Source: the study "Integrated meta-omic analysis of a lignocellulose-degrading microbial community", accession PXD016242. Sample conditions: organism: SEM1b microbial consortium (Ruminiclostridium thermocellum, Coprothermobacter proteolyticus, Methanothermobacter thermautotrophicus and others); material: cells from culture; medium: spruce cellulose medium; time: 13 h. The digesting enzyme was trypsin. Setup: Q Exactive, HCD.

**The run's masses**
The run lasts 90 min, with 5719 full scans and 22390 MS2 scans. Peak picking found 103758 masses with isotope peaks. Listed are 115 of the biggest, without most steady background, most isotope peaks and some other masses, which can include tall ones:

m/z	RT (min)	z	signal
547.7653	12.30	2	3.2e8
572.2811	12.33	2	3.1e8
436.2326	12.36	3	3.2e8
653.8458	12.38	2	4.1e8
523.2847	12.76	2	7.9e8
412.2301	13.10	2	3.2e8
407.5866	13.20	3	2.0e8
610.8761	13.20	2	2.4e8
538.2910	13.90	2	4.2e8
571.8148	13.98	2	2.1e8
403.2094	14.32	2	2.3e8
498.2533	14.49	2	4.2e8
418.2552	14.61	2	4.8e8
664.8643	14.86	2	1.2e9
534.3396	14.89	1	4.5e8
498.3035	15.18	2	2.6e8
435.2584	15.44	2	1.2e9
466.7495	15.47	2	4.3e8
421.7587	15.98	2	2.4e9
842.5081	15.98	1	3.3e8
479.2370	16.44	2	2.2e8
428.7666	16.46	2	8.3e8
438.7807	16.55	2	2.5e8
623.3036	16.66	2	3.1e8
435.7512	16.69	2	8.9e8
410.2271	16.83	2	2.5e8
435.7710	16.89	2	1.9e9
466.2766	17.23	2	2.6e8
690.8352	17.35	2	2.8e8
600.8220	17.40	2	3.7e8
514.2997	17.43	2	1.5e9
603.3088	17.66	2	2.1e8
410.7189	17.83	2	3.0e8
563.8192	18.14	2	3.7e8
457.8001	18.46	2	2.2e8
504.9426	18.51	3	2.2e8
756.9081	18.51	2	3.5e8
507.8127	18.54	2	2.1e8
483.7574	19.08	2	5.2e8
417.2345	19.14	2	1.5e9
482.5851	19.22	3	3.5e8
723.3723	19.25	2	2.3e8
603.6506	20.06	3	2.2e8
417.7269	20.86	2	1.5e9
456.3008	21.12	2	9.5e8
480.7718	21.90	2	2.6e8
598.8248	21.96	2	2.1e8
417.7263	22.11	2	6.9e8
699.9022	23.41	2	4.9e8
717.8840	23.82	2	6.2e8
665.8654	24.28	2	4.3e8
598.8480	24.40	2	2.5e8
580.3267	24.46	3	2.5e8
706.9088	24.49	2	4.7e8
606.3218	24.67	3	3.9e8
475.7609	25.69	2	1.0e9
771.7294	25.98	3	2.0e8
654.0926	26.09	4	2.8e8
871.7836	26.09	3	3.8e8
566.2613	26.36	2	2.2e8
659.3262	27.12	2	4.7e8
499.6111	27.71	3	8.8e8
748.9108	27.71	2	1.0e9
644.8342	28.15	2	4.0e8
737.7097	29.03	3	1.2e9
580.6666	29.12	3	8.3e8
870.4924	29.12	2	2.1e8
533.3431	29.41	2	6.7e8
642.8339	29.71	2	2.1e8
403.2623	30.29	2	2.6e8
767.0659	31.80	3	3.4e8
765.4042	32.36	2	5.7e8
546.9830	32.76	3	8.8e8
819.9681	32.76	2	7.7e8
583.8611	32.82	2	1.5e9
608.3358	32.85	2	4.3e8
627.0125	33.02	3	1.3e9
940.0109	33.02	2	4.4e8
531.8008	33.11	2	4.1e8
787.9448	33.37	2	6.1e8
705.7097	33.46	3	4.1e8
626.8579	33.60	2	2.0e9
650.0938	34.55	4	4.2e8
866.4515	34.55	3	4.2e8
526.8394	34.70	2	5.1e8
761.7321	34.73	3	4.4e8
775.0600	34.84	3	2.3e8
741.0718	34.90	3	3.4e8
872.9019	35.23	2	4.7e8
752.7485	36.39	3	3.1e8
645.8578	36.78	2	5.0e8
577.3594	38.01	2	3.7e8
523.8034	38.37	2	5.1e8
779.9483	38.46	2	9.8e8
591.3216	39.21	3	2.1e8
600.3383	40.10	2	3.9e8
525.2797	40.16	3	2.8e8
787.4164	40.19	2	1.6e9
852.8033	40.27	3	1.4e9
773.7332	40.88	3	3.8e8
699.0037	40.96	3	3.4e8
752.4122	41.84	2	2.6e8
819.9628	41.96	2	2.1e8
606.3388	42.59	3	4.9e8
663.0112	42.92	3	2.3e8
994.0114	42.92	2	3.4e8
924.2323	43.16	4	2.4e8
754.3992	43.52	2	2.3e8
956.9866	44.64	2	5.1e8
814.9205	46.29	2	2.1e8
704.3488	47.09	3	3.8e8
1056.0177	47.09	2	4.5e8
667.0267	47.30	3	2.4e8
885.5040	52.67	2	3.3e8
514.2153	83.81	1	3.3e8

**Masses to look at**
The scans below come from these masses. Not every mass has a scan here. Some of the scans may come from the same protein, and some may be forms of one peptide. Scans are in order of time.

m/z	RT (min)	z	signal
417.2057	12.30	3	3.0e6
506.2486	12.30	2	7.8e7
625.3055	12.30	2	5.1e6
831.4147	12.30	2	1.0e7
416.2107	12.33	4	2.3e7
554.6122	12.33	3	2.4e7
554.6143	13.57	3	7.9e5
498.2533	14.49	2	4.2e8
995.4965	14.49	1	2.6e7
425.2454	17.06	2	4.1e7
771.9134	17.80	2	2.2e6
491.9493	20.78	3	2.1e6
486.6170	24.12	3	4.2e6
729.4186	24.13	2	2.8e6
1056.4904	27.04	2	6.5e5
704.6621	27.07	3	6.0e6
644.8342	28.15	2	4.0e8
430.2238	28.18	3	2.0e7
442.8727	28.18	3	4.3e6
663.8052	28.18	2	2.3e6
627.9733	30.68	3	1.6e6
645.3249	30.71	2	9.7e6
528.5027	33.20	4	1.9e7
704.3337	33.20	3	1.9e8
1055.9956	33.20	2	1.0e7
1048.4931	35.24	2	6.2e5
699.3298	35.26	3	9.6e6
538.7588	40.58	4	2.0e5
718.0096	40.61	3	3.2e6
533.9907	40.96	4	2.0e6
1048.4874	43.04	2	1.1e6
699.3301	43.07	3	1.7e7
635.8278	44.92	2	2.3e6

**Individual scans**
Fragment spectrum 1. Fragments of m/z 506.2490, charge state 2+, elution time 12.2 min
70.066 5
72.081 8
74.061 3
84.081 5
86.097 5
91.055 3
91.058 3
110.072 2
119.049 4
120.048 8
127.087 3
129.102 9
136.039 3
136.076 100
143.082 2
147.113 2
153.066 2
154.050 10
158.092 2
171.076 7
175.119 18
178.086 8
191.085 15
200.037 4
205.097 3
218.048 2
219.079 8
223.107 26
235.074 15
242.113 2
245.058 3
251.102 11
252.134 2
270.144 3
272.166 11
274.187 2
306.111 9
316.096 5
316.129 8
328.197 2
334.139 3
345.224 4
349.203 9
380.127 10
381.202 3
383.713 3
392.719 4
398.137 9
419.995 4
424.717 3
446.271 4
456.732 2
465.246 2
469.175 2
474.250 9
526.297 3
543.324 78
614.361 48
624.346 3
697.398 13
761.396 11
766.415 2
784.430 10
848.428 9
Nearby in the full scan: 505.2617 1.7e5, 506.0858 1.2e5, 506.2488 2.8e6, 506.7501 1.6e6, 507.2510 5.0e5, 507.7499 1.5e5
Annotated peaks: {"175.119": "y1+", "274.187": "y2+", "345.224": "y3+", "446.271": "y4+", "543.324": "y5+", "272.166": "y5++", "614.361": "y6+", "761.396": "y7+", "381.202": "y7++", "848.428": "y8+", "424.717": "y8++", "251.102": "b2+", "398.137": "b3+", "469.175": "b4+", "158.092": "y1-NH3+", "328.197": "y3-NH3+", "526.297": "y5-NH3+", "697.398": "y7-CH4SO+", "349.203": "y7-CH4SO++", "784.430": "y8-CH4SO+", "392.719": "y8-CH4SO++", "334.139": "b3-CH4SO+", "380.127": "b3-H2O+", "223.107": "a2+", "474.250": "prec-CH4SO++", "191.085": "int. M[Oxidation]A-CO", "219.079": "int. M[Oxidation]A", "235.074": "int. SM[Oxidation]", "252.134": "int. APT-H2O", "270.144": "int. APT", "306.111": "int. SM[Oxidation]A", "70.066": "imm. P", "72.081": "imm. V", "74.061": "imm. T", "136.076": "imm. Y"}
Peptide: YSM[Oxidation]APTAVR - 99%
From: Phosphoglycerate kinase (pgk, A3DBQ0, Acetivibrio thermocellus)

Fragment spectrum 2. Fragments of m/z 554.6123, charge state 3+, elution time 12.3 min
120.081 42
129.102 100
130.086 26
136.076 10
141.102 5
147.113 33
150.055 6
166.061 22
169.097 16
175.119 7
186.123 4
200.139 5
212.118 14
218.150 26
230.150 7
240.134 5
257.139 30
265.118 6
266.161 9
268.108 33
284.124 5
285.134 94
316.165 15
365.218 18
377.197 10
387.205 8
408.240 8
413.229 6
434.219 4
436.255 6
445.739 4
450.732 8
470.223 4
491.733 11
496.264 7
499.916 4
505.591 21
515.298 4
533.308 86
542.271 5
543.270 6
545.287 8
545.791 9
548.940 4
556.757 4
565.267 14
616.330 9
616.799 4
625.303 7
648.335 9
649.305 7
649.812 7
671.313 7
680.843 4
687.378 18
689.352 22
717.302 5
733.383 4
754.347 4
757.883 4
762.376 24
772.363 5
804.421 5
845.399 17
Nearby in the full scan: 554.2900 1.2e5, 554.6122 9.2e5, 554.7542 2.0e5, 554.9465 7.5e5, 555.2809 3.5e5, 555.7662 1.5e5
Annotated peaks: {"147.113": "y1+", "218.150": "y2+", "365.218": "y3+", "436.255": "y4+", "533.308": "y5+", "648.335": "y6+", "762.376": "y7+", "445.739": "y8++", "496.264": "y9++", "625.303": "y11++", "689.352": "y12++", "757.883": "y13++", "505.591": "y13+++", "285.134": "b2+", "413.229": "b3+", "542.271": "b4+", "671.313": "b5+", "772.363": "b6+", "450.732": "b7++", "565.267": "b9++", "649.305": "b11++", "129.102": "y1-H2O+", "130.086": "y1-NH3+", "200.139": "y2-H2O+", "680.843": "y12-NH3++", "754.347": "b6-H2O+", "556.757": "b9-NH3++", "257.139": "a2+", "548.940": "prec-NH3+++", "141.102": "int. PA-CO", "169.097": "int. PA", "230.150": "int. TK", "266.161": "int. HK", "284.124": "int. DPA", "316.165": "int. PAF", "387.205": "int. PAFA", "120.081": "imm. F", "649.812": "b11++ M+1"}
Peptide: FHKEETKNDPAFAK - 99%
From: Phosphoglycerate kinase (pgk, A3DBQ0, Acetivibrio thermocellus)

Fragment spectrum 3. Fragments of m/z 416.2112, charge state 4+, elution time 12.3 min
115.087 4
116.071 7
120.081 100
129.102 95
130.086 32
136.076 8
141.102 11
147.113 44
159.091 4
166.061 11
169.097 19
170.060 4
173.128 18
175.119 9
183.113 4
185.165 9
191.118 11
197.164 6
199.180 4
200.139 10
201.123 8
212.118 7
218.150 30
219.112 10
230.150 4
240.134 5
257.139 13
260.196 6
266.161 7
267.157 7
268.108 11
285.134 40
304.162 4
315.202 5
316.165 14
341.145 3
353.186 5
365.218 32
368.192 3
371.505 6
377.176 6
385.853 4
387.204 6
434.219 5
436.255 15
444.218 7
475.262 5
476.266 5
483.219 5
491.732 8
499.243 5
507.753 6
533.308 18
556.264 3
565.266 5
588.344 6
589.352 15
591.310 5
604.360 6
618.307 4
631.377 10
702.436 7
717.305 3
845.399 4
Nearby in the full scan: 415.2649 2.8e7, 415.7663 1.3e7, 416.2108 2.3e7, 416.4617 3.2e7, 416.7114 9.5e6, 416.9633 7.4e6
Same neutral mass as scan 2, at another charge and at about the same time. The peaks in common include scan 2's b2+, b9++, y1+, y2+, y3+, y4+ and y5+.
Annotated peaks: {"147.113": "y1+", "218.150": "y2+", "365.218": "y3+", "183.113": "y3++", "436.255": "y4+", "533.308": "y5+", "267.157": "y5++", "285.134": "b2+", "507.753": "b8++", "565.266": "b9++", "377.176": "b9+++", "129.102": "y1-H2O+", "130.086": "y1-NH3+", "200.139": "y2-H2O+", "201.123": "y2-NH3+", "499.243": "b8-NH3++", "556.264": "b9-H2O++", "257.139": "a2+", "141.102": "int. PA-CO", "169.097": "int. PA", "191.118": "int. AF-CO", "219.112": "int. AF", "230.150": "int. TK", "266.161": "int. HK", "316.165": "int. PAF", "387.204": "int. PAFA", "120.081": "imm. F"}
Peptide: FHKEETKNDPAFAK - 99%
From: Phosphoglycerate kinase (pgk, A3DBQ0, Acetivibrio thermocellus)

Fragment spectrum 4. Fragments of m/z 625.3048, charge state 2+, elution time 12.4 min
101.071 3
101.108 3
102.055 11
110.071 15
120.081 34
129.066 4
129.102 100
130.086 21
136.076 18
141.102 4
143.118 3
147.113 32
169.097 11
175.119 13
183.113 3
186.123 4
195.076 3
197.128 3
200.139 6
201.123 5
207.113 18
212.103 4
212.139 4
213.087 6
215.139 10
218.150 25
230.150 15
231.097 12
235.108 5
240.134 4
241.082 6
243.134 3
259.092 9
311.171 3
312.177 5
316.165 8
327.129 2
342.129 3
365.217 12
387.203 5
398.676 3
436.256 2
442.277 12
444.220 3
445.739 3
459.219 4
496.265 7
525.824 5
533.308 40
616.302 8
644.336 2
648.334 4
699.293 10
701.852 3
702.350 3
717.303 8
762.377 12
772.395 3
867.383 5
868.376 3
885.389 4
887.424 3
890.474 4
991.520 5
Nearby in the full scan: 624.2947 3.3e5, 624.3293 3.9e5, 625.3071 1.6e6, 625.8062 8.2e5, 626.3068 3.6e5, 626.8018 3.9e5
Compared with scan 2, this peptide measures about 412.22 Da lighter. Shared peaks include scan 2's y2+, y3+, y4+, y5+, y6+, y7+, y8++ and y9++. Shifted by that mass: that scan's b5+ to 259.092 (b2+ here).
Annotated peaks: {"147.113": "y1+", "218.150": "y2+", "365.217": "y3+", "436.256": "y4+", "533.308": "y5+", "648.334": "y6+", "762.377": "y7+", "890.474": "y8+", "445.739": "y8++", "991.520": "y9+", "496.265": "y9++", "259.092": "b2+", "717.303": "b6+", "885.389": "b8+", "129.102": "y1-H2O+", "130.086": "y1-NH3+", "200.139": "y2-H2O+", "201.123": "y2-NH3+", "241.082": "b2-H2O+", "342.129": "b3-H2O+", "699.293": "b6-H2O+", "398.676": "b7-H2O++", "867.383": "b8-H2O+", "102.055": "a1+", "231.097": "a2+", "616.302": "prec-H2O++", "141.102": "int. PA-CO", "169.097": "int. PA", "212.139": "int. TK-H2O", "213.087": "int. DP", "230.150": "int. TK", "316.165": "int. PAF", "327.129": "int. NDP", "387.203": "int. PAFA", "459.219": "int. TKND", "101.108": "imm. K", "120.081": "imm. F"}
Peptide: EETKNDPAFAK - 99%
From: Phosphoglycerate kinase (pgk, A3DBQ0, Acetivibrio thermocellus)

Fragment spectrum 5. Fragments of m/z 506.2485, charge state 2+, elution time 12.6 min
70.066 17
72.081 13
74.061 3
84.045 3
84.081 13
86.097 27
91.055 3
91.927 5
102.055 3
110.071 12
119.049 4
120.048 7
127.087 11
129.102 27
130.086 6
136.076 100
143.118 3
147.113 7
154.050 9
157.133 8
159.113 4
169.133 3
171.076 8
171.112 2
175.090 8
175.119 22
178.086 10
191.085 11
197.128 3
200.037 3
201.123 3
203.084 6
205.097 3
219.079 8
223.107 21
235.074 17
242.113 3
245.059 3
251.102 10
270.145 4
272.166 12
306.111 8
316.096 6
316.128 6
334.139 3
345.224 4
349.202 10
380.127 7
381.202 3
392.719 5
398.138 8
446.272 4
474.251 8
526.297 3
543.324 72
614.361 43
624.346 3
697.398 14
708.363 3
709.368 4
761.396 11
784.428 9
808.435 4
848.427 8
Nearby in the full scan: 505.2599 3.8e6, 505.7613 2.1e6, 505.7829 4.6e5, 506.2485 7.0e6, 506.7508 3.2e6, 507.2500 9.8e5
The same precursor as scan 1 and at about the same time. The peaks in common include that scan's y3+, y4+, y5+, y5++, y6+, y7+, y7++ and y8+.
Annotated peaks: {"175.119": "y1+", "345.224": "y3+", "446.272": "y4+", "543.324": "y5+", "272.166": "y5++", "614.361": "y6+", "761.396": "y7+", "381.202": "y7++", "848.427": "y8+", "251.102": "b2+", "398.138": "b3+", "526.297": "y5-NH3+", "697.398": "y7-CH4SO+", "349.202": "y7-CH4SO++", "784.428": "y8-CH4SO+", "334.139": "b3-CH4SO+", "380.127": "b3-H2O+", "223.107": "a2+", "474.251": "prec-CH4SO++", "143.118": "int. AV-CO", "171.112": "int. AV", "191.085": "int. M[Oxidation]A-CO", "219.079": "int. M[Oxidation]A", "235.074": "int. SM[Oxidation]", "270.145": "int. APT", "306.111": "int. SM[Oxidation]A", "70.066": "imm. P", "72.081": "imm. V", "74.061": "imm. T", "136.076": "imm. Y"}
Peptide: YSM[Oxidation]APTAVR - 99%
From: Phosphoglycerate kinase (pgk, A3DBQ0, Acetivibrio thermocellus)

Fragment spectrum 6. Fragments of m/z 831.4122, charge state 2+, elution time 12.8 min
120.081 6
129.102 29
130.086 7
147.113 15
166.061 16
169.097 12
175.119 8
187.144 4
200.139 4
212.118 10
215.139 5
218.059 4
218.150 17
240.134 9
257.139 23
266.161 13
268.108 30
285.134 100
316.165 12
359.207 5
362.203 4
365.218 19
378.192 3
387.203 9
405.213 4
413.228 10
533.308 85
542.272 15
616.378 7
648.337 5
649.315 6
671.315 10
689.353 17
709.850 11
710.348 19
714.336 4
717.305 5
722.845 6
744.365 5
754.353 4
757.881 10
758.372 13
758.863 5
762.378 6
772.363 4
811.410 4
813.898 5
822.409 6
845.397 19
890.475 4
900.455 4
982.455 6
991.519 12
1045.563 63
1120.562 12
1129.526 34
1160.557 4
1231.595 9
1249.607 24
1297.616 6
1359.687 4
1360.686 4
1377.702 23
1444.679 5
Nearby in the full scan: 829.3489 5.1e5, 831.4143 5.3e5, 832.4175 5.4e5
Same neutral mass as scan 2, in a different charge state. The peaks in common include that scan's y1+, y2+, y3+, y5+, y6+, y7+, y12++ and y13++.
Annotated peaks: {"147.113": "y1+", "218.150": "y2+", "365.218": "y3+", "533.308": "y5+", "648.337": "y6+", "762.378": "y7+", "890.475": "y8+", "991.519": "y9+", "1120.562": "y10+", "1249.607": "y11+", "1377.702": "y12+", "689.353": "y12++", "757.881": "y13++", "285.134": "b2+", "413.228": "b3+", "542.272": "b4+", "671.315": "b5+", "772.363": "b6+", "900.455": "b7+", "1129.526": "b9+", "1297.616": "b11+", "649.315": "b11++", "1444.679": "b12+", "722.845": "b12++", "129.102": "y1-H2O+", "130.086": "y1-NH3+", "200.139": "y2-H2O+", "744.365": "y7-H2O+", "1231.595": "y11-H2O+", "1359.687": "y12-H2O+", "754.353": "b6-H2O+", "714.336": "b12-NH3++", "257.139": "a2+", "822.409": "prec-H2O++", "169.097": "int. PA", "266.161": "int. HK", "316.165": "int. PAF", "387.203": "int. PAFA", "120.081": "imm. F", "1360.686": "y12-H2O+ M+1"}
Peptide: FHKEETKNDPAFAK - 90%
From: Phosphoglycerate kinase (pgk, A3DBQ0, Acetivibrio thermocellus)

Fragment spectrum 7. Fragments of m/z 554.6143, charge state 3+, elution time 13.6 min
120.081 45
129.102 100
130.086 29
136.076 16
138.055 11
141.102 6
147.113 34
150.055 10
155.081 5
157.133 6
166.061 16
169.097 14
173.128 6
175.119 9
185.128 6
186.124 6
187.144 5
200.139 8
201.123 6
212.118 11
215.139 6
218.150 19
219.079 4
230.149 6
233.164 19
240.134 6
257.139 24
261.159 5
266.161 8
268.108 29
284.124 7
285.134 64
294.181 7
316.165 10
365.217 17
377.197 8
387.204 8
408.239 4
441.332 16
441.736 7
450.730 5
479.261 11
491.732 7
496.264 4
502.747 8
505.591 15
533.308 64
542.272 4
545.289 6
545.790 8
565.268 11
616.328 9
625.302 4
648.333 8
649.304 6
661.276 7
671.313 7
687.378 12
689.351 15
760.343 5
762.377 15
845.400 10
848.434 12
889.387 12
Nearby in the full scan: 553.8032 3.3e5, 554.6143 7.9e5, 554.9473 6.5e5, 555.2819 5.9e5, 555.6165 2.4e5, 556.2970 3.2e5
The same neutral mass as scan 3, at another charge. The peaks in common include scan 3's b2+, b9++, y1+, y2+, y3+ and y5+.
Annotated peaks: {"147.113": "y1+", "218.150": "y2+", "365.217": "y3+", "533.308": "y5+", "648.333": "y6+", "762.377": "y7+", "496.264": "y9++", "625.302": "y11++", "689.351": "y12++", "505.591": "y13+++", "285.134": "b2+", "542.272": "b4+", "671.313": "b5+", "450.730": "b7++", "565.268": "b9++", "129.102": "y1-H2O+", "130.086": "y1-NH3+", "200.139": "y2-H2O+", "201.123": "y2-NH3+", "257.139": "a2+", "141.102": "int. PA-CO", "169.097": "int. PA", "230.149": "int. TK", "266.161": "int. HK", "284.124": "int. DPA", "316.165": "int. PAF", "387.204": "int. PAFA", "120.081": "imm. F"}
Peptide: FHKEETKNDPAFAK - 99%
From: Phosphoglycerate kinase (pgk, A3DBQ0, Acetivibrio thermocellus)

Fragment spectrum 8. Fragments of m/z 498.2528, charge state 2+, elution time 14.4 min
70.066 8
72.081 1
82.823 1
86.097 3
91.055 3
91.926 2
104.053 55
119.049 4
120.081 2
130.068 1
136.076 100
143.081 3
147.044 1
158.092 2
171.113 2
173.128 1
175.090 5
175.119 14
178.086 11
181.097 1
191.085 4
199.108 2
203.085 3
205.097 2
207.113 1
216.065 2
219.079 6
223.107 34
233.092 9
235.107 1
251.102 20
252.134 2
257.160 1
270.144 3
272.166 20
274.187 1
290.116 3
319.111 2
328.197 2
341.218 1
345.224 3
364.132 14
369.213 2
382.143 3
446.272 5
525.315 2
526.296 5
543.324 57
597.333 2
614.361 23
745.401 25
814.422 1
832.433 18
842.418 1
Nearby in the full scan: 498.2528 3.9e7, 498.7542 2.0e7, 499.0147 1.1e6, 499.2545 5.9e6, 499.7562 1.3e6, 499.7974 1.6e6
Against scan 5, the neutral mass is about 15.99 Da lighter. Shared peaks include that scan's b2+, y1+, y3+, y4+, y5+, y5++ and y6+. Shifted by that mass: scan 5's b3+ to 382.143, y7+ to 745.401, y8+ to 832.433.
Annotated peaks: {"175.119": "y1+", "274.187": "y2+", "345.224": "y3+", "446.272": "y4+", "543.324": "y5+", "272.166": "y5++", "614.361": "y6+", "745.401": "y7+", "832.433": "y8+", "251.102": "b2+", "382.143": "b3+", "158.092": "y1-NH3+", "257.160": "y2-NH3+", "328.197": "y3-NH3+", "525.315": "y5-H2O+", "526.296": "y5-NH3+", "597.333": "y6-NH3+", "814.422": "y8-H2O+", "233.092": "b2-H2O+", "364.132": "b3-H2O+", "223.107": "a2+", "171.113": "int. AV", "175.090": "int. MA-CO", "181.097": "int. PT-H2O", "191.085": "int. SM-CO", "199.108": "int. PT", "203.085": "int. MA", "219.079": "int. SM", "252.134": "int. APT-H2O", "270.144": "int. APT", "290.116": "int. SMA", "369.213": "int. PTAV", "70.066": "imm. P", "72.081": "imm. V", "104.053": "imm. M", "136.076": "imm. Y"}
Peptide: YSMAPTAVR - 99%
From: Phosphoglycerate kinase (pgk, A3DBQ0, Acetivibrio thermocellus)

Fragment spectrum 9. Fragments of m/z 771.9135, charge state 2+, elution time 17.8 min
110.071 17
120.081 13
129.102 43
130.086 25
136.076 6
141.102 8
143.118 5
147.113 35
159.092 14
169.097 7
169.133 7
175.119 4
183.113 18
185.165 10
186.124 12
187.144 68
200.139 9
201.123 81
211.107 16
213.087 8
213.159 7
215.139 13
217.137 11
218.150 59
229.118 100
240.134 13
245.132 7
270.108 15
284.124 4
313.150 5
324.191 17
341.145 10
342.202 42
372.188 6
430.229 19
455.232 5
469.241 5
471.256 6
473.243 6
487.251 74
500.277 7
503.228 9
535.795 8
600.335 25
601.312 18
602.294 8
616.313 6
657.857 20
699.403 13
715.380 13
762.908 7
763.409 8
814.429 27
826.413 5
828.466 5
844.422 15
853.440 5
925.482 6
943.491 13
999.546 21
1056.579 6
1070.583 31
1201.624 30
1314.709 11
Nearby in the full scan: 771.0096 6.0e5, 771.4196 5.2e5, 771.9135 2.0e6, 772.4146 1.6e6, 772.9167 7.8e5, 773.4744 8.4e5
Annotated peaks: {"147.113": "y1+", "218.150": "y2+", "430.229": "y4+", "487.251": "y5+", "600.335": "y6+", "699.403": "y7+", "814.429": "y8+", "999.546": "y9+", "500.277": "y9++", "1070.583": "y10+", "535.795": "y10++", "1201.624": "y11+", "601.312": "y11++", "1314.709": "y12+", "657.857": "y12++", "229.118": "b2+", "342.202": "b3+", "473.243": "b4+", "844.422": "b7+", "943.491": "b8+", "1056.579": "b9+", "129.102": "y1-H2O+", "130.086": "y1-NH3+", "200.139": "y2-H2O+", "469.241": "y5-H2O+", "211.107": "b2-H2O+", "324.191": "b3-H2O+", "455.232": "b4-H2O+", "826.413": "b7-H2O+", "925.482": "b8-H2O+", "201.123": "a2+", "762.908": "prec-H2O++", "185.165": "int. VI-CO", "213.087": "int. PD", "213.159": "int. VI", "217.137": "int. IM-CO", "245.132": "int. IM", "270.108": "int. GPD", "284.124": "int. PDA", "341.145": "int. GPDA", "372.188": "int. AK[Carbamidomethyl]D", "471.256": "int. AK[Carbamidomethyl]DV", "503.228": "int. MAK[Carbamidomethyl]D", "763.409": "prec-H2O++ M+1"}
Peptide: EVIMAK[Carbamidomethyl]DVIGPDAK - 90%
From: Phosphoglycerate kinase (pgk, A3DBQ0, Acetivibrio thermocellus)

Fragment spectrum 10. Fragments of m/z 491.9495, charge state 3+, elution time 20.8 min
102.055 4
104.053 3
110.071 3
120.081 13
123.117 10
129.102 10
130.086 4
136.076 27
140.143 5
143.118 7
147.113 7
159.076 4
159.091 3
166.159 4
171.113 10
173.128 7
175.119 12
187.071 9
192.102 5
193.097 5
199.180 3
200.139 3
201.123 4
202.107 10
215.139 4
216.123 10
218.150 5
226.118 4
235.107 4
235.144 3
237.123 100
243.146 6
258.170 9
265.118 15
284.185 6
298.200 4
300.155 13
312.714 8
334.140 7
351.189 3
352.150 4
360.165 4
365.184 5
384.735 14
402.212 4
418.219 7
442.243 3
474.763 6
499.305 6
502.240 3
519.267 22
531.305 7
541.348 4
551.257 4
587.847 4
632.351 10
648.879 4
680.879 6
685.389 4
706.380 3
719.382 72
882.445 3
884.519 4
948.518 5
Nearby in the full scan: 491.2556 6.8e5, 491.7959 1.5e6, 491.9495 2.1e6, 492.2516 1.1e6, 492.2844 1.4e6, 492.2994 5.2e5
Annotated peaks: {"147.113": "y1+", "218.150": "y2+", "365.184": "y3+", "706.380": "y6+", "948.518": "y8+", "474.763": "y8++", "531.305": "y9++", "587.847": "y10++", "680.879": "y12++", "171.113": "b2+", "300.155": "b3+", "384.735": "b7++", "129.102": "y1-H2O+", "130.086": "y1-NH3+", "200.139": "y2-H2O+", "201.123": "y2-NH3+", "884.519": "y8-CH4SO+", "499.305": "y9-CH4SO++", "648.879": "y12-CH4SO++", "143.118": "a2+", "102.055": "imm. E", "104.053": "imm. M"}
Peptide: LGELLGK[Carbamidomethyl]EVIM[Oxidation]AK - 75%
From: Phosphoglycerate kinase (pgk, A3DBQ0, Acetivibrio thermocellus), if the peptide is right

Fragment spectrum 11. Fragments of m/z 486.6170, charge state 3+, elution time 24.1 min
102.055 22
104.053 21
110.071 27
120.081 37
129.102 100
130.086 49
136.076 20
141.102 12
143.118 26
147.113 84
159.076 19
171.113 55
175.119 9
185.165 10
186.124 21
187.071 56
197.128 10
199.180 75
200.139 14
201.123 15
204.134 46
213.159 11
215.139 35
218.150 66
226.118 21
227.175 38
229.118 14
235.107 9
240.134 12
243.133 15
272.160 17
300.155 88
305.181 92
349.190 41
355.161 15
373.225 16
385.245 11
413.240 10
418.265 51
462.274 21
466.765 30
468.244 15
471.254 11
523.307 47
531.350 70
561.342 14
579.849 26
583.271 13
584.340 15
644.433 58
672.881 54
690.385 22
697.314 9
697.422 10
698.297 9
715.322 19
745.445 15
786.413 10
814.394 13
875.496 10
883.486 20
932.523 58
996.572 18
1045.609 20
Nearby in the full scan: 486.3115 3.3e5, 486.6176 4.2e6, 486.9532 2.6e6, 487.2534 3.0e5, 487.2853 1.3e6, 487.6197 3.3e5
Annotated peaks: {"147.113": "y1+", "218.150": "y2+", "349.190": "y3+", "462.274": "y4+", "561.342": "y5+", "690.385": "y6+", "875.496": "y7+", "932.523": "y8+", "466.765": "y8++", "1045.609": "y9+", "523.307": "y9++", "579.849": "y10++", "672.881": "y12++", "171.113": "b2+", "300.155": "b3+", "413.240": "b4+", "996.572": "b9+", "129.102": "y1-H2O+", "130.086": "y1-NH3+", "200.139": "y2-H2O+", "201.123": "y2-NH3+", "143.118": "a2+", "272.160": "a3+", "385.245": "a4+", "159.076": "int. GE-CO", "185.165": "int. VI-CO", "187.071": "int. GE", "199.180": "int. LL-CO", "213.159": "int. VI", "215.139": "int. EL-CO", "227.175": "int. LL", "229.118": "int. EV", "243.133": "int. EL", "471.254": "int. GK[Carbamidomethyl]EV", "102.055": "imm. E", "104.053": "imm. M"}
Peptide: LGELLGK[Carbamidomethyl]EVIMAK - 90%
From: Phosphoglycerate kinase (pgk, A3DBQ0, Acetivibrio thermocellus)

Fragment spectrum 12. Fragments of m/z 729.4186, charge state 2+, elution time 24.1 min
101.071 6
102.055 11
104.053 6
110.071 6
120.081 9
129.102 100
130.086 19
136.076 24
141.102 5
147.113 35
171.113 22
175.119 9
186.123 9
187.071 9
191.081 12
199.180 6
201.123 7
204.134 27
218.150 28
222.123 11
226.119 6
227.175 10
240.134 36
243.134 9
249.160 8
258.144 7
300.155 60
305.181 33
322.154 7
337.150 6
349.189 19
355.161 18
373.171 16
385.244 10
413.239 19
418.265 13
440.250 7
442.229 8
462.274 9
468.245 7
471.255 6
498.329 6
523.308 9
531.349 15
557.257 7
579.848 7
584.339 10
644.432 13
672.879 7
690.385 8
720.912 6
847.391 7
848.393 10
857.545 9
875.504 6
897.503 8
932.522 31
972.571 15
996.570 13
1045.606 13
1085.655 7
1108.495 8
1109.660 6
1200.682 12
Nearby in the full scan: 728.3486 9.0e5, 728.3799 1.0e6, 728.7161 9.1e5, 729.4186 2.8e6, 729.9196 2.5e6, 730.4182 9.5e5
Annotated peaks: {"147.113": "y1+", "218.150": "y2+", "349.189": "y3+", "462.274": "y4+", "690.385": "y6+", "875.504": "y7+", "932.522": "y8+", "1045.606": "y9+", "523.308": "y9++", "579.848": "y10++", "672.879": "y12++", "171.113": "b2+", "300.155": "b3+", "413.239": "b4+", "897.503": "b8+", "996.570": "b9+", "1109.660": "b10+", "129.102": "y1-H2O+", "130.086": "y1-NH3+", "201.123": "y2-NH3+", "440.250": "b8-H2O++", "385.244": "a4+", "720.912": "prec-NH3++", "471.255": "int. GK[Carbamidomethyl]EV", "102.055": "imm. E", "104.053": "imm. M"}
Peptide: LGELLGK[Carbamidomethyl]EVIMAK - 40%
From: Phosphoglycerate kinase (pgk, A3DBQ0, Acetivibrio thermocellus), if the peptide is right

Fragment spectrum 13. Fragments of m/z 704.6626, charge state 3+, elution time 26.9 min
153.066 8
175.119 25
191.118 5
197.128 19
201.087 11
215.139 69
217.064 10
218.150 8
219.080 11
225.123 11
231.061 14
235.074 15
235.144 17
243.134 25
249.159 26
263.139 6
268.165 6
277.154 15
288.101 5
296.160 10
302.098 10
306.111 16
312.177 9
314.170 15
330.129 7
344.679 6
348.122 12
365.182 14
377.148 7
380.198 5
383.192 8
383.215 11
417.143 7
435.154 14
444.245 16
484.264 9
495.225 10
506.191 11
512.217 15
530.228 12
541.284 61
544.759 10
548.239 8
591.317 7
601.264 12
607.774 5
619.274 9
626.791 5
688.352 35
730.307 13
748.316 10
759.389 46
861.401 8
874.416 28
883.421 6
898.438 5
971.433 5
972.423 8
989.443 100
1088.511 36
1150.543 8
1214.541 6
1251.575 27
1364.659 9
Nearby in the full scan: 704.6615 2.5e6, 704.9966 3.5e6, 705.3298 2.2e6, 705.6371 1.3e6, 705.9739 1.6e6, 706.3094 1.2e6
Annotated peaks: {"175.119": "y1+", "312.177": "y2+", "383.215": "y3+", "484.264": "y4+", "541.284": "y5+", "688.352": "y6+", "344.679": "y6++", "759.389": "y7+", "380.198": "y7++", "874.416": "y8+", "989.443": "y9+", "495.225": "y9++", "1088.511": "y10+", "544.759": "y10++", "1251.575": "y11+", "1364.659": "y12+", "243.134": "b2+", "314.170": "b3+", "548.239": "b5+", "619.274": "b6+", "748.316": "b7+", "861.401": "b8+", "971.433": "y9-H2O+", "972.423": "y9-NH3+", "225.123": "b2-H2O+", "296.160": "b3-H2O+", "383.192": "b4-H2O+", "530.228": "b5-H2O+", "601.264": "b6-H2O+", "730.307": "b7-H2O+", "215.139": "a2+", "201.087": "int. AE", "217.064": "int. SM[Oxidation]-H2O", "219.080": "int. M[Oxidation]A", "231.061": "int. N[Deamidated]D", "235.074": "int. SM[Oxidation]", "235.144": "int. YV-CO", "249.159": "int. IY-CO", "263.139": "int. YV", "277.154": "int. IY", "288.101": "int. ASM[Oxidation]-H2O", "302.098": "int. N[Deamidated]DA", "306.111": "int. ASM[Oxidation]", "330.129": "int. VN[Deamidated]D", "348.122": "int. M[Oxidation]AE", "377.148": "int. ASM[Oxidation]A", "435.154": "int. SM[Oxidation]AE"}
Peptide: ELASM[Oxidation]AEIYVN[Deamidated]DAFGTAHR - 99%
From: Phosphoglycerate kinase (pgk, A3DBQ0, Acetivibrio thermocellus)

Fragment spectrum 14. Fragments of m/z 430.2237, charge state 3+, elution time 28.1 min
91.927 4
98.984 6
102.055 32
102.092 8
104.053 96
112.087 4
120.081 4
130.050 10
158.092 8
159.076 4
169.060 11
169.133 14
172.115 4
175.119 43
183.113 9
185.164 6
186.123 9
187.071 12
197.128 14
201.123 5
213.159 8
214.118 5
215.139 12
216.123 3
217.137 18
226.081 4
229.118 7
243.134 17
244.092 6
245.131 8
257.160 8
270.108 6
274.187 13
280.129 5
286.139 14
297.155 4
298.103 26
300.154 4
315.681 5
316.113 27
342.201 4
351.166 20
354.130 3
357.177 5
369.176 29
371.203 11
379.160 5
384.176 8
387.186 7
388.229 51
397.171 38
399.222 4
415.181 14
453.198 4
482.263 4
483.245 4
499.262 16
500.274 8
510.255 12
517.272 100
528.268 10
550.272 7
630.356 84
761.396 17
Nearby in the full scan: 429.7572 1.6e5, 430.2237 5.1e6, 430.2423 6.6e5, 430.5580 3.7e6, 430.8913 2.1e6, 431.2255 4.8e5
Annotated peaks: {"175.119": "y1+", "274.187": "y2+", "388.229": "y3+", "517.272": "y4+", "630.356": "y5+", "315.681": "y5++", "761.396": "y6+", "187.071": "b2+", "316.113": "b3+", "415.181": "b4+", "528.268": "b5+", "158.092": "y1-NH3+", "257.160": "y2-NH3+", "371.203": "y3-NH3+", "499.262": "y4-H2O+", "169.060": "b2-H2O+", "298.103": "b3-H2O+", "397.171": "b4-H2O+", "510.255": "b5-H2O+", "102.055": "a1+", "159.076": "a2+", "387.186": "a4+", "500.274": "a5+", "185.164": "int. VL-CO", "186.123": "int. NV-CO", "201.123": "int. EV-CO", "213.159": "int. VL", "214.118": "int. NV", "215.139": "int. LE-CO", "217.137": "int. LM-CO", "226.081": "int. EN-H2O", "229.118": "int. EV", "243.134": "int. LE", "244.092": "int. EN", "245.131": "int. LM", "286.139": "int. GEV", "342.201": "int. EVL", "357.177": "int. LEN", "399.222": "int. GEVL", "104.053": "imm. M", "112.087": "imm. R-NH3"}
Peptide: EGEVLMLENVR - 99%
From: Phosphoglycerate kinase (pgk, A3DBQ0, Acetivibrio thermocellus)

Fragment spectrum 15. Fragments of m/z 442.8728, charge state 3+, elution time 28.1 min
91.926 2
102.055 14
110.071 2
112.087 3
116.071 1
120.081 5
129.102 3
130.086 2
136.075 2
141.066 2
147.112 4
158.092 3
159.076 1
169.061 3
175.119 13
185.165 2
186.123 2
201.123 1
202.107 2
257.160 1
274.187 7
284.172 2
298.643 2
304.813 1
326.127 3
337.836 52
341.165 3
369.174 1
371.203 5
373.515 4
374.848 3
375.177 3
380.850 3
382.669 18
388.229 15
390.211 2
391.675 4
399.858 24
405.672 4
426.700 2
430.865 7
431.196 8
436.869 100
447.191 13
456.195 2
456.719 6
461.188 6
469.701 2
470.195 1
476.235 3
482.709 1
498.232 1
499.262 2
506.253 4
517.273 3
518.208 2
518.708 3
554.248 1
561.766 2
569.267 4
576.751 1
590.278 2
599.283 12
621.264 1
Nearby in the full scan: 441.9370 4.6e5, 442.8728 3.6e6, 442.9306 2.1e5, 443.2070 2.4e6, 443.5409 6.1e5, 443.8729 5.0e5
Compared with scan 14, this peptide measures about 37.95 Da heavier. The peaks in common include that scan's y1+, y2+ and y3+.
Annotated peaks: {"175.119": "y1+", "274.187": "y2+", "388.229": "y3+", "456.719": "y7++", "506.253": "y8++", "337.836": "y8+++", "380.850": "y9+++", "599.283": "y10++", "399.858": "y10+++", "158.092": "y1-NH3+", "257.160": "y2-NH3+", "371.203": "y3-NH3+", "561.766": "y9-H2O++", "590.278": "y10-H2O++", "169.061": "b2-H2O+", "102.055": "a1+", "159.076": "a2+", "436.869": "prec-H2O+++", "112.087": "imm. R-NH3"}
Peptide: EGEVLMLENVR with a calcium ion in place of two protons (+37.947 Da) (unlocalised) - 90%
From: Phosphoglycerate kinase (pgk, A3DBQ0, Acetivibrio thermocellus)

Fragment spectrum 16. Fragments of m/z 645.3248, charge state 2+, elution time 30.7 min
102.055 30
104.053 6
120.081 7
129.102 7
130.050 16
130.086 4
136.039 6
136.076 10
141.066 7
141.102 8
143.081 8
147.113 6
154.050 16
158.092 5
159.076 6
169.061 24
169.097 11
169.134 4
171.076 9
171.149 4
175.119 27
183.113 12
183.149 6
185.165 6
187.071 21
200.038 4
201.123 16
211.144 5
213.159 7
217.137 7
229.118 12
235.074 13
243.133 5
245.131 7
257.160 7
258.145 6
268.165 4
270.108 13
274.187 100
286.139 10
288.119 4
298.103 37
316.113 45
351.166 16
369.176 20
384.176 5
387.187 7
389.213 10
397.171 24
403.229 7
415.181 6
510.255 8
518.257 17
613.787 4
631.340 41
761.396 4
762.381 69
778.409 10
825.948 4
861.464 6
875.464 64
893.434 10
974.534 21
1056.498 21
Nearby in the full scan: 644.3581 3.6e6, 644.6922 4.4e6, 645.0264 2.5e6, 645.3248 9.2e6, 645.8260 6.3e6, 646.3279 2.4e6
Against scan 14, the neutral mass is about 0.99 Da heavier. The peaks in common include scan 14's b2+, b3+, b4+, y1+ and y2+. Shifted by that mass: scan 14's y3+ to 389.213, y4+ to 518.257, y5+ to 631.340, y6+ to 762.381.
Annotated peaks: {"175.119": "y1+", "274.187": "y2+", "389.213": "y3+", "518.257": "y4+", "631.340": "y5+", "762.381": "y6+", "875.464": "y7+", "974.534": "y8+", "187.071": "b2+", "316.113": "b3+", "415.181": "b4+", "158.092": "y1-NH3+", "257.160": "y2-NH3+", "169.061": "b2-H2O+", "298.103": "b3-H2O+", "397.171": "b4-H2O+", "510.255": "b5-H2O+", "102.055": "a1+", "159.076": "a2+", "288.119": "a3+", "387.187": "a4+", "185.165": "int. VL-CO", "201.123": "int. EV-CO", "213.159": "int. VL", "217.137": "int. LM-CO", "229.118": "int. EV", "243.133": "int. LE", "245.131": "int. LM", "286.139": "int. GEV", "104.053": "imm. M"}
Peptide: EGEVLMLEN[Deamidated]VR - 99%
From: Phosphoglycerate kinase (pgk, A3DBQ0, Acetivibrio thermocellus)

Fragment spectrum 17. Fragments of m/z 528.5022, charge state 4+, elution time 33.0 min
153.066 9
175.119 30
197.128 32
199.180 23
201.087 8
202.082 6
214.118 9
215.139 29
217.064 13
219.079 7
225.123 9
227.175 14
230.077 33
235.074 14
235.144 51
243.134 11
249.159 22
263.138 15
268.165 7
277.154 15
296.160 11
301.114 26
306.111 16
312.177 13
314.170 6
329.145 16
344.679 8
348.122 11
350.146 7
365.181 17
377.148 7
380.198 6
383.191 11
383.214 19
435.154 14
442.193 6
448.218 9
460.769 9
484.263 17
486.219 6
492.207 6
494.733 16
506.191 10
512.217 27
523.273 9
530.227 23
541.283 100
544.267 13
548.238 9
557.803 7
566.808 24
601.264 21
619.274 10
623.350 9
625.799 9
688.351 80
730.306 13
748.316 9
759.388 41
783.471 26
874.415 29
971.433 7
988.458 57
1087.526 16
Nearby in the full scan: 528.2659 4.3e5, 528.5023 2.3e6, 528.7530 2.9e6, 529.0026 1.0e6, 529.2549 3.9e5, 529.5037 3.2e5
Against scan 13, the neutral mass is about 0.99 Da lighter. The peaks in common include that scan's y3+, y4+, y5+, y6+, y6++, y7+, y7++ and y8+. Moved by the same mass, divided by the ion's charge: that scan's y9+ to 988.458, y9++ to 494.733, y10+ to 1087.526, y10++ to 544.267.
Annotated peaks: {"175.119": "y1+", "312.177": "y2+", "383.214": "y3+", "484.263": "y4+", "541.283": "y5+", "688.351": "y6+", "344.679": "y6++", "759.388": "y7+", "380.198": "y7++", "874.415": "y8+", "988.458": "y9+", "494.733": "y9++", "1087.526": "y10+", "544.267": "y10++", "625.799": "y11++", "243.134": "b2+", "314.170": "b3+", "548.238": "b5+", "619.274": "b6+", "748.316": "b7+", "523.273": "y5-H2O+", "971.433": "y9-NH3+", "486.219": "y9-NH3++", "225.123": "b2-H2O+", "296.160": "b3-H2O+", "383.191": "b4-H2O+", "530.227": "b5-H2O+", "601.264": "b6-H2O+", "730.306": "b7-H2O+", "215.139": "a2+", "201.087": "int. AE", "202.082": "int. ND-CO", "214.118": "int. VN", "217.064": "int. SM[Oxidation]-H2O", "219.079": "int. M[Oxidation]A", "230.077": "int. ND", "235.074": "int. SM[Oxidation]", "235.144": "int. YV-CO", "249.159": "int. IY-CO", "263.138": "int. YV", "277.154": "int. IY", "301.114": "int. NDA", "306.111": "int. ASM[Oxidation]", "329.145": "int. VND", "348.122": "int. M[Oxidation]AE", "377.148": "int. ASM[Oxidation]A", "435.154": "int. SM[Oxidation]AE", "492.207": "int. YVND"}
Peptide: ELASM[Oxidation]AEIYVNDAFGTAHR - 99%
From: Phosphoglycerate kinase (pgk, A3DBQ0, Acetivibrio thermocellus)

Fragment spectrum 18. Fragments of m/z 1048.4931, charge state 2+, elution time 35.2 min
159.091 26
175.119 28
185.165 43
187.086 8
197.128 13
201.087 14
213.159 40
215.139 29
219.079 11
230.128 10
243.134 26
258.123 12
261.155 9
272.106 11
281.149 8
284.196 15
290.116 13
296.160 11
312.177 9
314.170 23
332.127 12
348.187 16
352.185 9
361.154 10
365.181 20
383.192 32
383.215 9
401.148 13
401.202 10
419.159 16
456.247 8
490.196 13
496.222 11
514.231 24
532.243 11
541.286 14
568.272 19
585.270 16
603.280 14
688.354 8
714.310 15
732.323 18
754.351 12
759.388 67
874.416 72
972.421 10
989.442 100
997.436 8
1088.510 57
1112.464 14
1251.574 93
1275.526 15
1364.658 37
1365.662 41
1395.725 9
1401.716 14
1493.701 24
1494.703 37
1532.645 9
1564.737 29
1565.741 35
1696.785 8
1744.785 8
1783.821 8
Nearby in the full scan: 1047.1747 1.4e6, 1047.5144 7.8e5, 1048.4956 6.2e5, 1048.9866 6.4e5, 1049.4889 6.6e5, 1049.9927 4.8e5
Compared with scan 13, this peptide measures about 15.99 Da lighter. Recurring here: that scan's y5+, y6+, y7+, y8+, y9+, y10+, y11+ and y12+. Shifted by that mass: that scan's b5+ to 532.243, b6+ to 603.280, b7+ to 732.323.
Annotated peaks: {"175.119": "y1+", "312.177": "y2+", "383.215": "y3+", "541.286": "y5+", "688.354": "y6+", "759.388": "y7+", "874.416": "y8+", "989.442": "y9+", "1088.510": "y10+", "1251.574": "y11+", "1364.658": "y12+", "1493.701": "y13+", "1564.737": "y14+", "243.134": "b2+", "314.170": "b3+", "401.202": "b4+", "532.243": "b5+", "603.280": "b6+", "732.323": "b7+", "972.421": "y9-NH3+", "296.160": "b3-H2O+", "383.192": "b4-H2O+", "514.231": "b5-H2O+", "585.270": "b6-H2O+", "714.310": "b7-H2O+", "215.139": "a2+", "201.087": "int. AE", "219.079": "int. SM", "272.106": "int. ASM-H2O", "290.116": "int. ASM", "332.127": "int. MAE", "361.154": "int. ASMA", "419.159": "int. SMAE", "1365.662": "y12+ M+1", "1494.703": "y13+ M+1", "1565.741": "y14+ M+1"}
Peptide: ELASMAEIYVN[Deamidated]DAFGTAHR - 99%
From: Phosphoglycerate kinase (pgk, A3DBQ0, Acetivibrio thermocellus)

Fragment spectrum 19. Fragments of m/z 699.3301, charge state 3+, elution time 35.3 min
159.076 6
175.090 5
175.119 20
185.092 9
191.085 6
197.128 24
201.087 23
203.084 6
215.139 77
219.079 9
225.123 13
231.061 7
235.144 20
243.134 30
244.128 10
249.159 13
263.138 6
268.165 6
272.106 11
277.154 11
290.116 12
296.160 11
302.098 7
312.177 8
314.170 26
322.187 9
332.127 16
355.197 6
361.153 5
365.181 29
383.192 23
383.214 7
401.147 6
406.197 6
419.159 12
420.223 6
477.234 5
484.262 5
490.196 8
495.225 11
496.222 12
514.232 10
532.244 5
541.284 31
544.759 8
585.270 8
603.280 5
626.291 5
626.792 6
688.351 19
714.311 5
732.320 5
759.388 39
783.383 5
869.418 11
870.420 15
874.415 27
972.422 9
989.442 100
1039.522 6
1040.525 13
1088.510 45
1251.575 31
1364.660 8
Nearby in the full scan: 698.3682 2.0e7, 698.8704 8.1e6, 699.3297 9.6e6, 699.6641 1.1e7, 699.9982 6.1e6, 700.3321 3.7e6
Same neutral mass as scan 18, in a different charge state and at about the same time. Recurring here: scan 18's y5+, y6+, y7+, y8+, y9+, y10+, y11+ and y12+.
Annotated peaks: {"175.119": "y1+", "312.177": "y2+", "383.214": "y3+", "484.262": "y4+", "541.284": "y5+", "688.351": "y6+", "759.388": "y7+", "874.415": "y8+", "989.442": "y9+", "495.225": "y9++", "1088.510": "y10+", "544.759": "y10++", "1251.575": "y11+", "626.291": "y11++", "1364.660": "y12+", "243.134": "b2+", "314.170": "b3+", "532.244": "b5+", "603.280": "b6+", "732.320": "b7+", "972.422": "y9-NH3+", "225.123": "b2-H2O+", "296.160": "b3-H2O+", "383.192": "b4-H2O+", "514.232": "b5-H2O+", "585.270": "b6-H2O+", "714.311": "b7-H2O+", "215.139": "a2+", "159.076": "int. AS", "175.090": "int. MA-CO", "191.085": "int. SM-CO", "201.087": "int. AE", "203.084": "int. MA", "219.079": "int. SM", "231.061": "int. N[Deamidated]D", "235.144": "int. YV-CO", "249.159": "int. IY-CO", "263.138": "int. YV", "272.106": "int. ASM-H2O", "277.154": "int. IY", "290.116": "int. ASM", "302.098": "int. N[Deamidated]DA", "332.127": "int. MAE", "361.153": "int. ASMA", "406.197": "int. EIY", "419.159": "int. SMAE", "477.234": "int. AEIY", "626.792": "y11++ M+1"}
Peptide: ELASMAEIYVN[Deamidated]DAFGTAHR - 99%
From: Phosphoglycerate kinase (pgk, A3DBQ0, Acetivibrio thermocellus)

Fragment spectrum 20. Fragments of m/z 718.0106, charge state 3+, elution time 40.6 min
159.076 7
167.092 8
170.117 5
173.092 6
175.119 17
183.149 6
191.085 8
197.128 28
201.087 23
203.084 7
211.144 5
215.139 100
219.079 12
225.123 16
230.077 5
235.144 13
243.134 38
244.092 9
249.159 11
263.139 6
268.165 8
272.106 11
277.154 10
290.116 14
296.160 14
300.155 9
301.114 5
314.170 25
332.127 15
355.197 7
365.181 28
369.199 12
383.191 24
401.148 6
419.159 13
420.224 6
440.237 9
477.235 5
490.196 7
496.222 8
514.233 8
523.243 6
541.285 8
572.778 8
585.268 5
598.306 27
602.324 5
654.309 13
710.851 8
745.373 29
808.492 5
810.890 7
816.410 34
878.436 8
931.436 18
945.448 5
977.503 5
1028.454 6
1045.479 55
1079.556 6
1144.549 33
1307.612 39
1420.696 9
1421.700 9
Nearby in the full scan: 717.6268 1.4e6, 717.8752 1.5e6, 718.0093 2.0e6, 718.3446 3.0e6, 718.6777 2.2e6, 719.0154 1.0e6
Relative to scan 17, the neutral mass is about 41.03 Da heavier. Shared peaks include that scan's b2+, b3+ and y1+.
Annotated peaks: {"175.119": "y1+", "369.199": "y2+", "440.237": "y3+", "541.285": "y4+", "598.306": "y5+", "745.373": "y6+", "816.410": "y7+", "931.436": "y8+", "1045.479": "y9+", "523.243": "y9++", "1144.549": "y10+", "572.778": "y10++", "1307.612": "y11+", "654.309": "y11++", "1420.696": "y12+", "710.851": "y12++", "810.890": "y14++", "243.134": "b2+", "314.170": "b3+", "1028.454": "y9-NH3+", "225.123": "b2-H2O+", "296.160": "b3-H2O+", "383.191": "b4-H2O+", "514.233": "b5-H2O+", "585.268": "b6-H2O+", "215.139": "a2+", "159.076": "int. AS", "173.092": "int. TA", "191.085": "int. SM-CO", "201.087": "int. AE", "203.084": "int. MA", "219.079": "int. SM", "230.077": "int. ND", "235.144": "int. YV-CO", "249.159": "int. IY-CO", "263.139": "int. YV", "272.106": "int. ASM-H2O", "277.154": "int. IY", "290.116": "int. ASM", "301.114": "int. NDA", "332.127": "int. MAE", "419.159": "int. SMAE", "477.235": "int. AEIY", "1421.700": "y12+ M+1"}
Peptide: ELASMAEIYVNDAFGTAH[Carbamidomethyl]R - 90%
From: Phosphoglycerate kinase (pgk, A3DBQ0, Acetivibrio thermocellus)

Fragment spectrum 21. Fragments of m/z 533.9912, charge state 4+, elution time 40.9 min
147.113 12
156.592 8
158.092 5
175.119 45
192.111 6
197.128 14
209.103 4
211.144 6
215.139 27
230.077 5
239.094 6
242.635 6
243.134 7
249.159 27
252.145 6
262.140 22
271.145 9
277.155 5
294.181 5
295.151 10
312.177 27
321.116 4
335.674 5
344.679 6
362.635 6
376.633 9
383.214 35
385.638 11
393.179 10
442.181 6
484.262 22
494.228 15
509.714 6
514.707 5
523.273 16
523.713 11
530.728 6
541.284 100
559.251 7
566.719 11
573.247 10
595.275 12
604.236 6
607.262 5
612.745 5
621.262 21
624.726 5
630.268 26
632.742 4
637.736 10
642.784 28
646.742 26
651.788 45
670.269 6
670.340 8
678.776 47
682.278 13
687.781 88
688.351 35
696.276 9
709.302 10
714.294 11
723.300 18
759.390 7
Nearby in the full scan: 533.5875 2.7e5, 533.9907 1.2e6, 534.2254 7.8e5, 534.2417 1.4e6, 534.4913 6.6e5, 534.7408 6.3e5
Compared with scan 17, this peptide measures about 21.96 Da heavier. Shared peaks include scan 17's y1+, y2+, y3+, y4+, y5+, y6+, y6++ and y7+.
Annotated peaks: {"175.119": "y1+", "312.177": "y2+", "156.592": "y2++", "383.214": "y3+", "192.111": "y3++", "484.262": "y4+", "242.635": "y4++", "541.284": "y5+", "271.145": "y5++", "688.351": "y6+", "344.679": "y6++", "759.390": "y7+", "607.262": "y16+++", "243.134": "b2+", "158.092": "y1-NH3+", "295.151": "y2-NH3+", "523.273": "y5-H2O+", "262.140": "y5-H2O++", "670.340": "y6-H2O+", "335.674": "y6-H2O++", "215.139": "a2+", "209.103": "int. AH", "230.077": "int. ND", "249.159": "int. IY-CO", "277.155": "int. IY"}
Peptide: ELASMAEIYVNDAFGTAHR with a calcium ion in place of two protons (+37.947 Da) (unlocalised) - 90%
From: Phosphoglycerate kinase (pgk, A3DBQ0, Acetivibrio thermocellus)

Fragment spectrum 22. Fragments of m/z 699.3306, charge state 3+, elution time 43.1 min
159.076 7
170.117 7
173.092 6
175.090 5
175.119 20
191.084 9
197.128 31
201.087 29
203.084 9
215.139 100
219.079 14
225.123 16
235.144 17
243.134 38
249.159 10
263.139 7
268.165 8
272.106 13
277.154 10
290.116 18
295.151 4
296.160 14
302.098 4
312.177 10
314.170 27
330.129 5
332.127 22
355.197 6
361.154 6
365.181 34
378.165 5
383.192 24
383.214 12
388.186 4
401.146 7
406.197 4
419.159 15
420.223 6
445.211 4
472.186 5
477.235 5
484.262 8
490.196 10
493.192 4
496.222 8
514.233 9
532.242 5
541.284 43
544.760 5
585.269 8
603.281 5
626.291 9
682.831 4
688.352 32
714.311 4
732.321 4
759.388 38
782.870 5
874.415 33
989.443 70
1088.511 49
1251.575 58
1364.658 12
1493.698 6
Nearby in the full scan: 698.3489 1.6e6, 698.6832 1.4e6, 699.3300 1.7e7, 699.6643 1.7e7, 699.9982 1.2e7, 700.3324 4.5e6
Same precursor as scan 19, but 8 min later. Recurring here: scan 19's y7+, y8+, y9+, y10+, y10++, y11+, y11++ and y12+.
Annotated peaks: {"175.119": "y1+", "312.177": "y2+", "383.214": "y3+", "484.262": "y4+", "541.284": "y5+", "688.352": "y6+", "759.388": "y7+", "874.415": "y8+", "989.443": "y9+", "1088.511": "y10+", "544.760": "y10++", "1251.575": "y11+", "626.291": "y11++", "1364.658": "y12+", "682.831": "y12++", "1493.698": "y13+", "782.870": "y14++", "243.134": "b2+", "314.170": "b3+", "532.242": "b5+", "603.281": "b6+", "732.321": "b7+", "295.151": "y2-NH3+", "225.123": "b2-H2O+", "296.160": "b3-H2O+", "383.192": "b4-H2O+", "514.233": "b5-H2O+", "585.269": "b6-H2O+", "714.311": "b7-H2O+", "215.139": "a2+", "159.076": "int. AS", "173.092": "int. TA", "175.090": "int. MA-CO", "191.084": "int. SM-CO", "201.087": "int. AE", "203.084": "int. MA", "219.079": "int. SM", "235.144": "int. YV-CO", "249.159": "int. IY-CO", "263.139": "int. YV", "272.106": "int. ASM-H2O", "277.154": "int. IY", "290.116": "int. ASM", "302.098": "int. N[Deamidated]DA", "330.129": "int. VN[Deamidated]D", "332.127": "int. MAE", "361.154": "int. ASMA", "378.165": "int. YVN[Deamidated]", "388.186": "int. EIY-H2O", "406.197": "int. EIY", "419.159": "int. SMAE", "445.211": "int. MAEI", "477.235": "int. AEIY", "493.192": "int. YVN[Deamidated]D"}
Peptide: ELASMAEIYVN[Deamidated]DAFGTAHR - 99%
From: Phosphoglycerate kinase (pgk, A3DBQ0, Acetivibrio thermocellus)

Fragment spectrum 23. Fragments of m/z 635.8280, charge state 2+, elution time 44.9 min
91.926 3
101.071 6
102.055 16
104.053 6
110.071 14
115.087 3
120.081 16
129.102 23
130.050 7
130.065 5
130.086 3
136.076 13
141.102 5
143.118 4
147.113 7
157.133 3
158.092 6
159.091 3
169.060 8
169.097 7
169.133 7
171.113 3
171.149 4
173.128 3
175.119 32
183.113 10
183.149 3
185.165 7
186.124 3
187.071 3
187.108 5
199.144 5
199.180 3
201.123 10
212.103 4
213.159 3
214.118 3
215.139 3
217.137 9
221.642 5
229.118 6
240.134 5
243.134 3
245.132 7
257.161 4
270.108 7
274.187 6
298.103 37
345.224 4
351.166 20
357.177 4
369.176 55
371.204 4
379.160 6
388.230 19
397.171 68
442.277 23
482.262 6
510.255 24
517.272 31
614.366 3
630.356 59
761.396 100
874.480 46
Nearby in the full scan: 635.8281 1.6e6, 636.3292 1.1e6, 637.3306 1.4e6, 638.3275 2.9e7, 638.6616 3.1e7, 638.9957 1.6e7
Against scan 14, the neutral mass is about 18.01 Da lighter. Shared peaks include that scan's b2+, y1+, y2+, y3+, y4+, y5+ and y6+. Moved by the same mass: that scan's b3+ to 298.103, b4+ to 397.171, b5+ to 510.255.
Annotated peaks: {"175.119": "y1+", "274.187": "y2+", "388.230": "y3+", "517.272": "y4+", "630.356": "y5+", "761.396": "y6+", "874.480": "y7+", "187.071": "b2+", "298.103": "b3+", "397.171": "b4+", "510.255": "b5+", "158.092": "y1-NH3+", "257.161": "y2-NH3+", "371.204": "y3-NH3+", "169.060": "b2-H2O+", "379.160": "b4-H2O+", "102.055": "a1+", "270.108": "a3+", "369.176": "a4+", "482.262": "a5+", "185.165": "int. VL-CO", "186.124": "int. NV-CO", "213.159": "int. VL", "214.118": "int. NV", "215.139": "int. LE-CO", "217.137": "int. LM-CO", "243.134": "int. LE", "245.132": "int. LM", "357.177": "int. LEN", "104.053": "imm. M"}
Peptide: EGE[Dehydrated]VLMLENVR - 80% or E[Dehydrated]GEVLMLENVR - 5%
Positional isomers that this scan does not fully resolve.
From: Phosphoglycerate kinase (pgk, A3DBQ0, Acetivibrio thermocellus)

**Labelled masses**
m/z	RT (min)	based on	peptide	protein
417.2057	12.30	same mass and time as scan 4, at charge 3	EETKNDPAFAK	pgk
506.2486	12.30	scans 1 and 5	YSM[Oxidation]APTAVR	pgk
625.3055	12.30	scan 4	EETKNDPAFAK	pgk
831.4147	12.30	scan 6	FHKEETKNDPAFAK	pgk
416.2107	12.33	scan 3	FHKEETKNDPAFAK	pgk
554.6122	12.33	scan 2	FHKEETKNDPAFAK	pgk
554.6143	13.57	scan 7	FHKEETKNDPAFAK	pgk
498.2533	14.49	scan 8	YSMAPTAVR	pgk
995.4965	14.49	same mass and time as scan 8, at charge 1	YSMAPTAVR	pgk
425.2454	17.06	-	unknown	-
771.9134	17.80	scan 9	EVIMAK[Carbamidomethyl]DVIGPDAK	pgk
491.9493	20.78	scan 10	LGELLGK[Carbamidomethyl]EVIM[Oxidation]AK (uncertain)	pgk, if the peptide is right
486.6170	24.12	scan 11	LGELLGK[Carbamidomethyl]EVIMAK	pgk
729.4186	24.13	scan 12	LGELLGK[Carbamidomethyl]EVIMAK (only a guess)	pgk, if the peptide is right
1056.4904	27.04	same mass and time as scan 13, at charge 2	ELASM[Oxidation]AEIYVN[Deamidated]DAFGTAHR	pgk
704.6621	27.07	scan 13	ELASM[Oxidation]AEIYVN[Deamidated]DAFGTAHR	pgk
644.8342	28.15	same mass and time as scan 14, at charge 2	EGEVLMLENVR	pgk
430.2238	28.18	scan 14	EGEVLMLENVR	pgk
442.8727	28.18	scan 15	EGEVLMLENVR + a calcium ion in place of two protons (+37.947 Da) (site open)	pgk
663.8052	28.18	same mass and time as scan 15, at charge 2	EGEVLMLENVR and a calcium ion in place of two protons (+37.947 Da), position not fixed by the fragments	pgk
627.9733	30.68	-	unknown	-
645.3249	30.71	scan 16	EGEVLMLEN[Deamidated]VR	pgk
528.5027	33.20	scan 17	ELASM[Oxidation]AEIYVNDAFGTAHR	pgk
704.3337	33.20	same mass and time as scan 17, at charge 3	ELASM[Oxidation]AEIYVNDAFGTAHR	pgk
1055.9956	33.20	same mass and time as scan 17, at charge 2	ELASM[Oxidation]AEIYVNDAFGTAHR	pgk
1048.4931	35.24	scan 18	ELASMAEIYVN[Deamidated]DAFGTAHR	pgk
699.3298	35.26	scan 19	ELASMAEIYVN[Deamidated]DAFGTAHR	pgk
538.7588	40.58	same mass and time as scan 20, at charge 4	ELASMAEIYVNDAFGTAH[Carbamidomethyl]R	pgk
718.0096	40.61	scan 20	ELASMAEIYVNDAFGTAH[Carbamidomethyl]R	pgk
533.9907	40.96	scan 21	ELASMAEIYVNDAFGTAHR with a calcium ion in place of two protons (+37.947 Da) (unlocalised)	pgk
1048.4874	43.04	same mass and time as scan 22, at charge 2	ELASMAEIYVN[Deamidated]DAFGTAHR	pgk
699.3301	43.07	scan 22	ELASMAEIYVN[Deamidated]DAFGTAHR	pgk
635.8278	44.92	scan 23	EGE[Dehydrated]VLMLENVR (site uncertain)	pgk

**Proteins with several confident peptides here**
- Scans 1, 2, 3, 4, 5, 6, 7, 8, 9, 11, 13, 14, 15, 16, 17, 18, 19, 20, 21, 22 and 23: 7 peptides of Phosphoglycerate kinase (pgk, A3DBQ0, Acetivibrio thermocellus). These scans cover residues 75-104 and 112-155 of its 397 residues. Scans 10 and 12 may belong here too.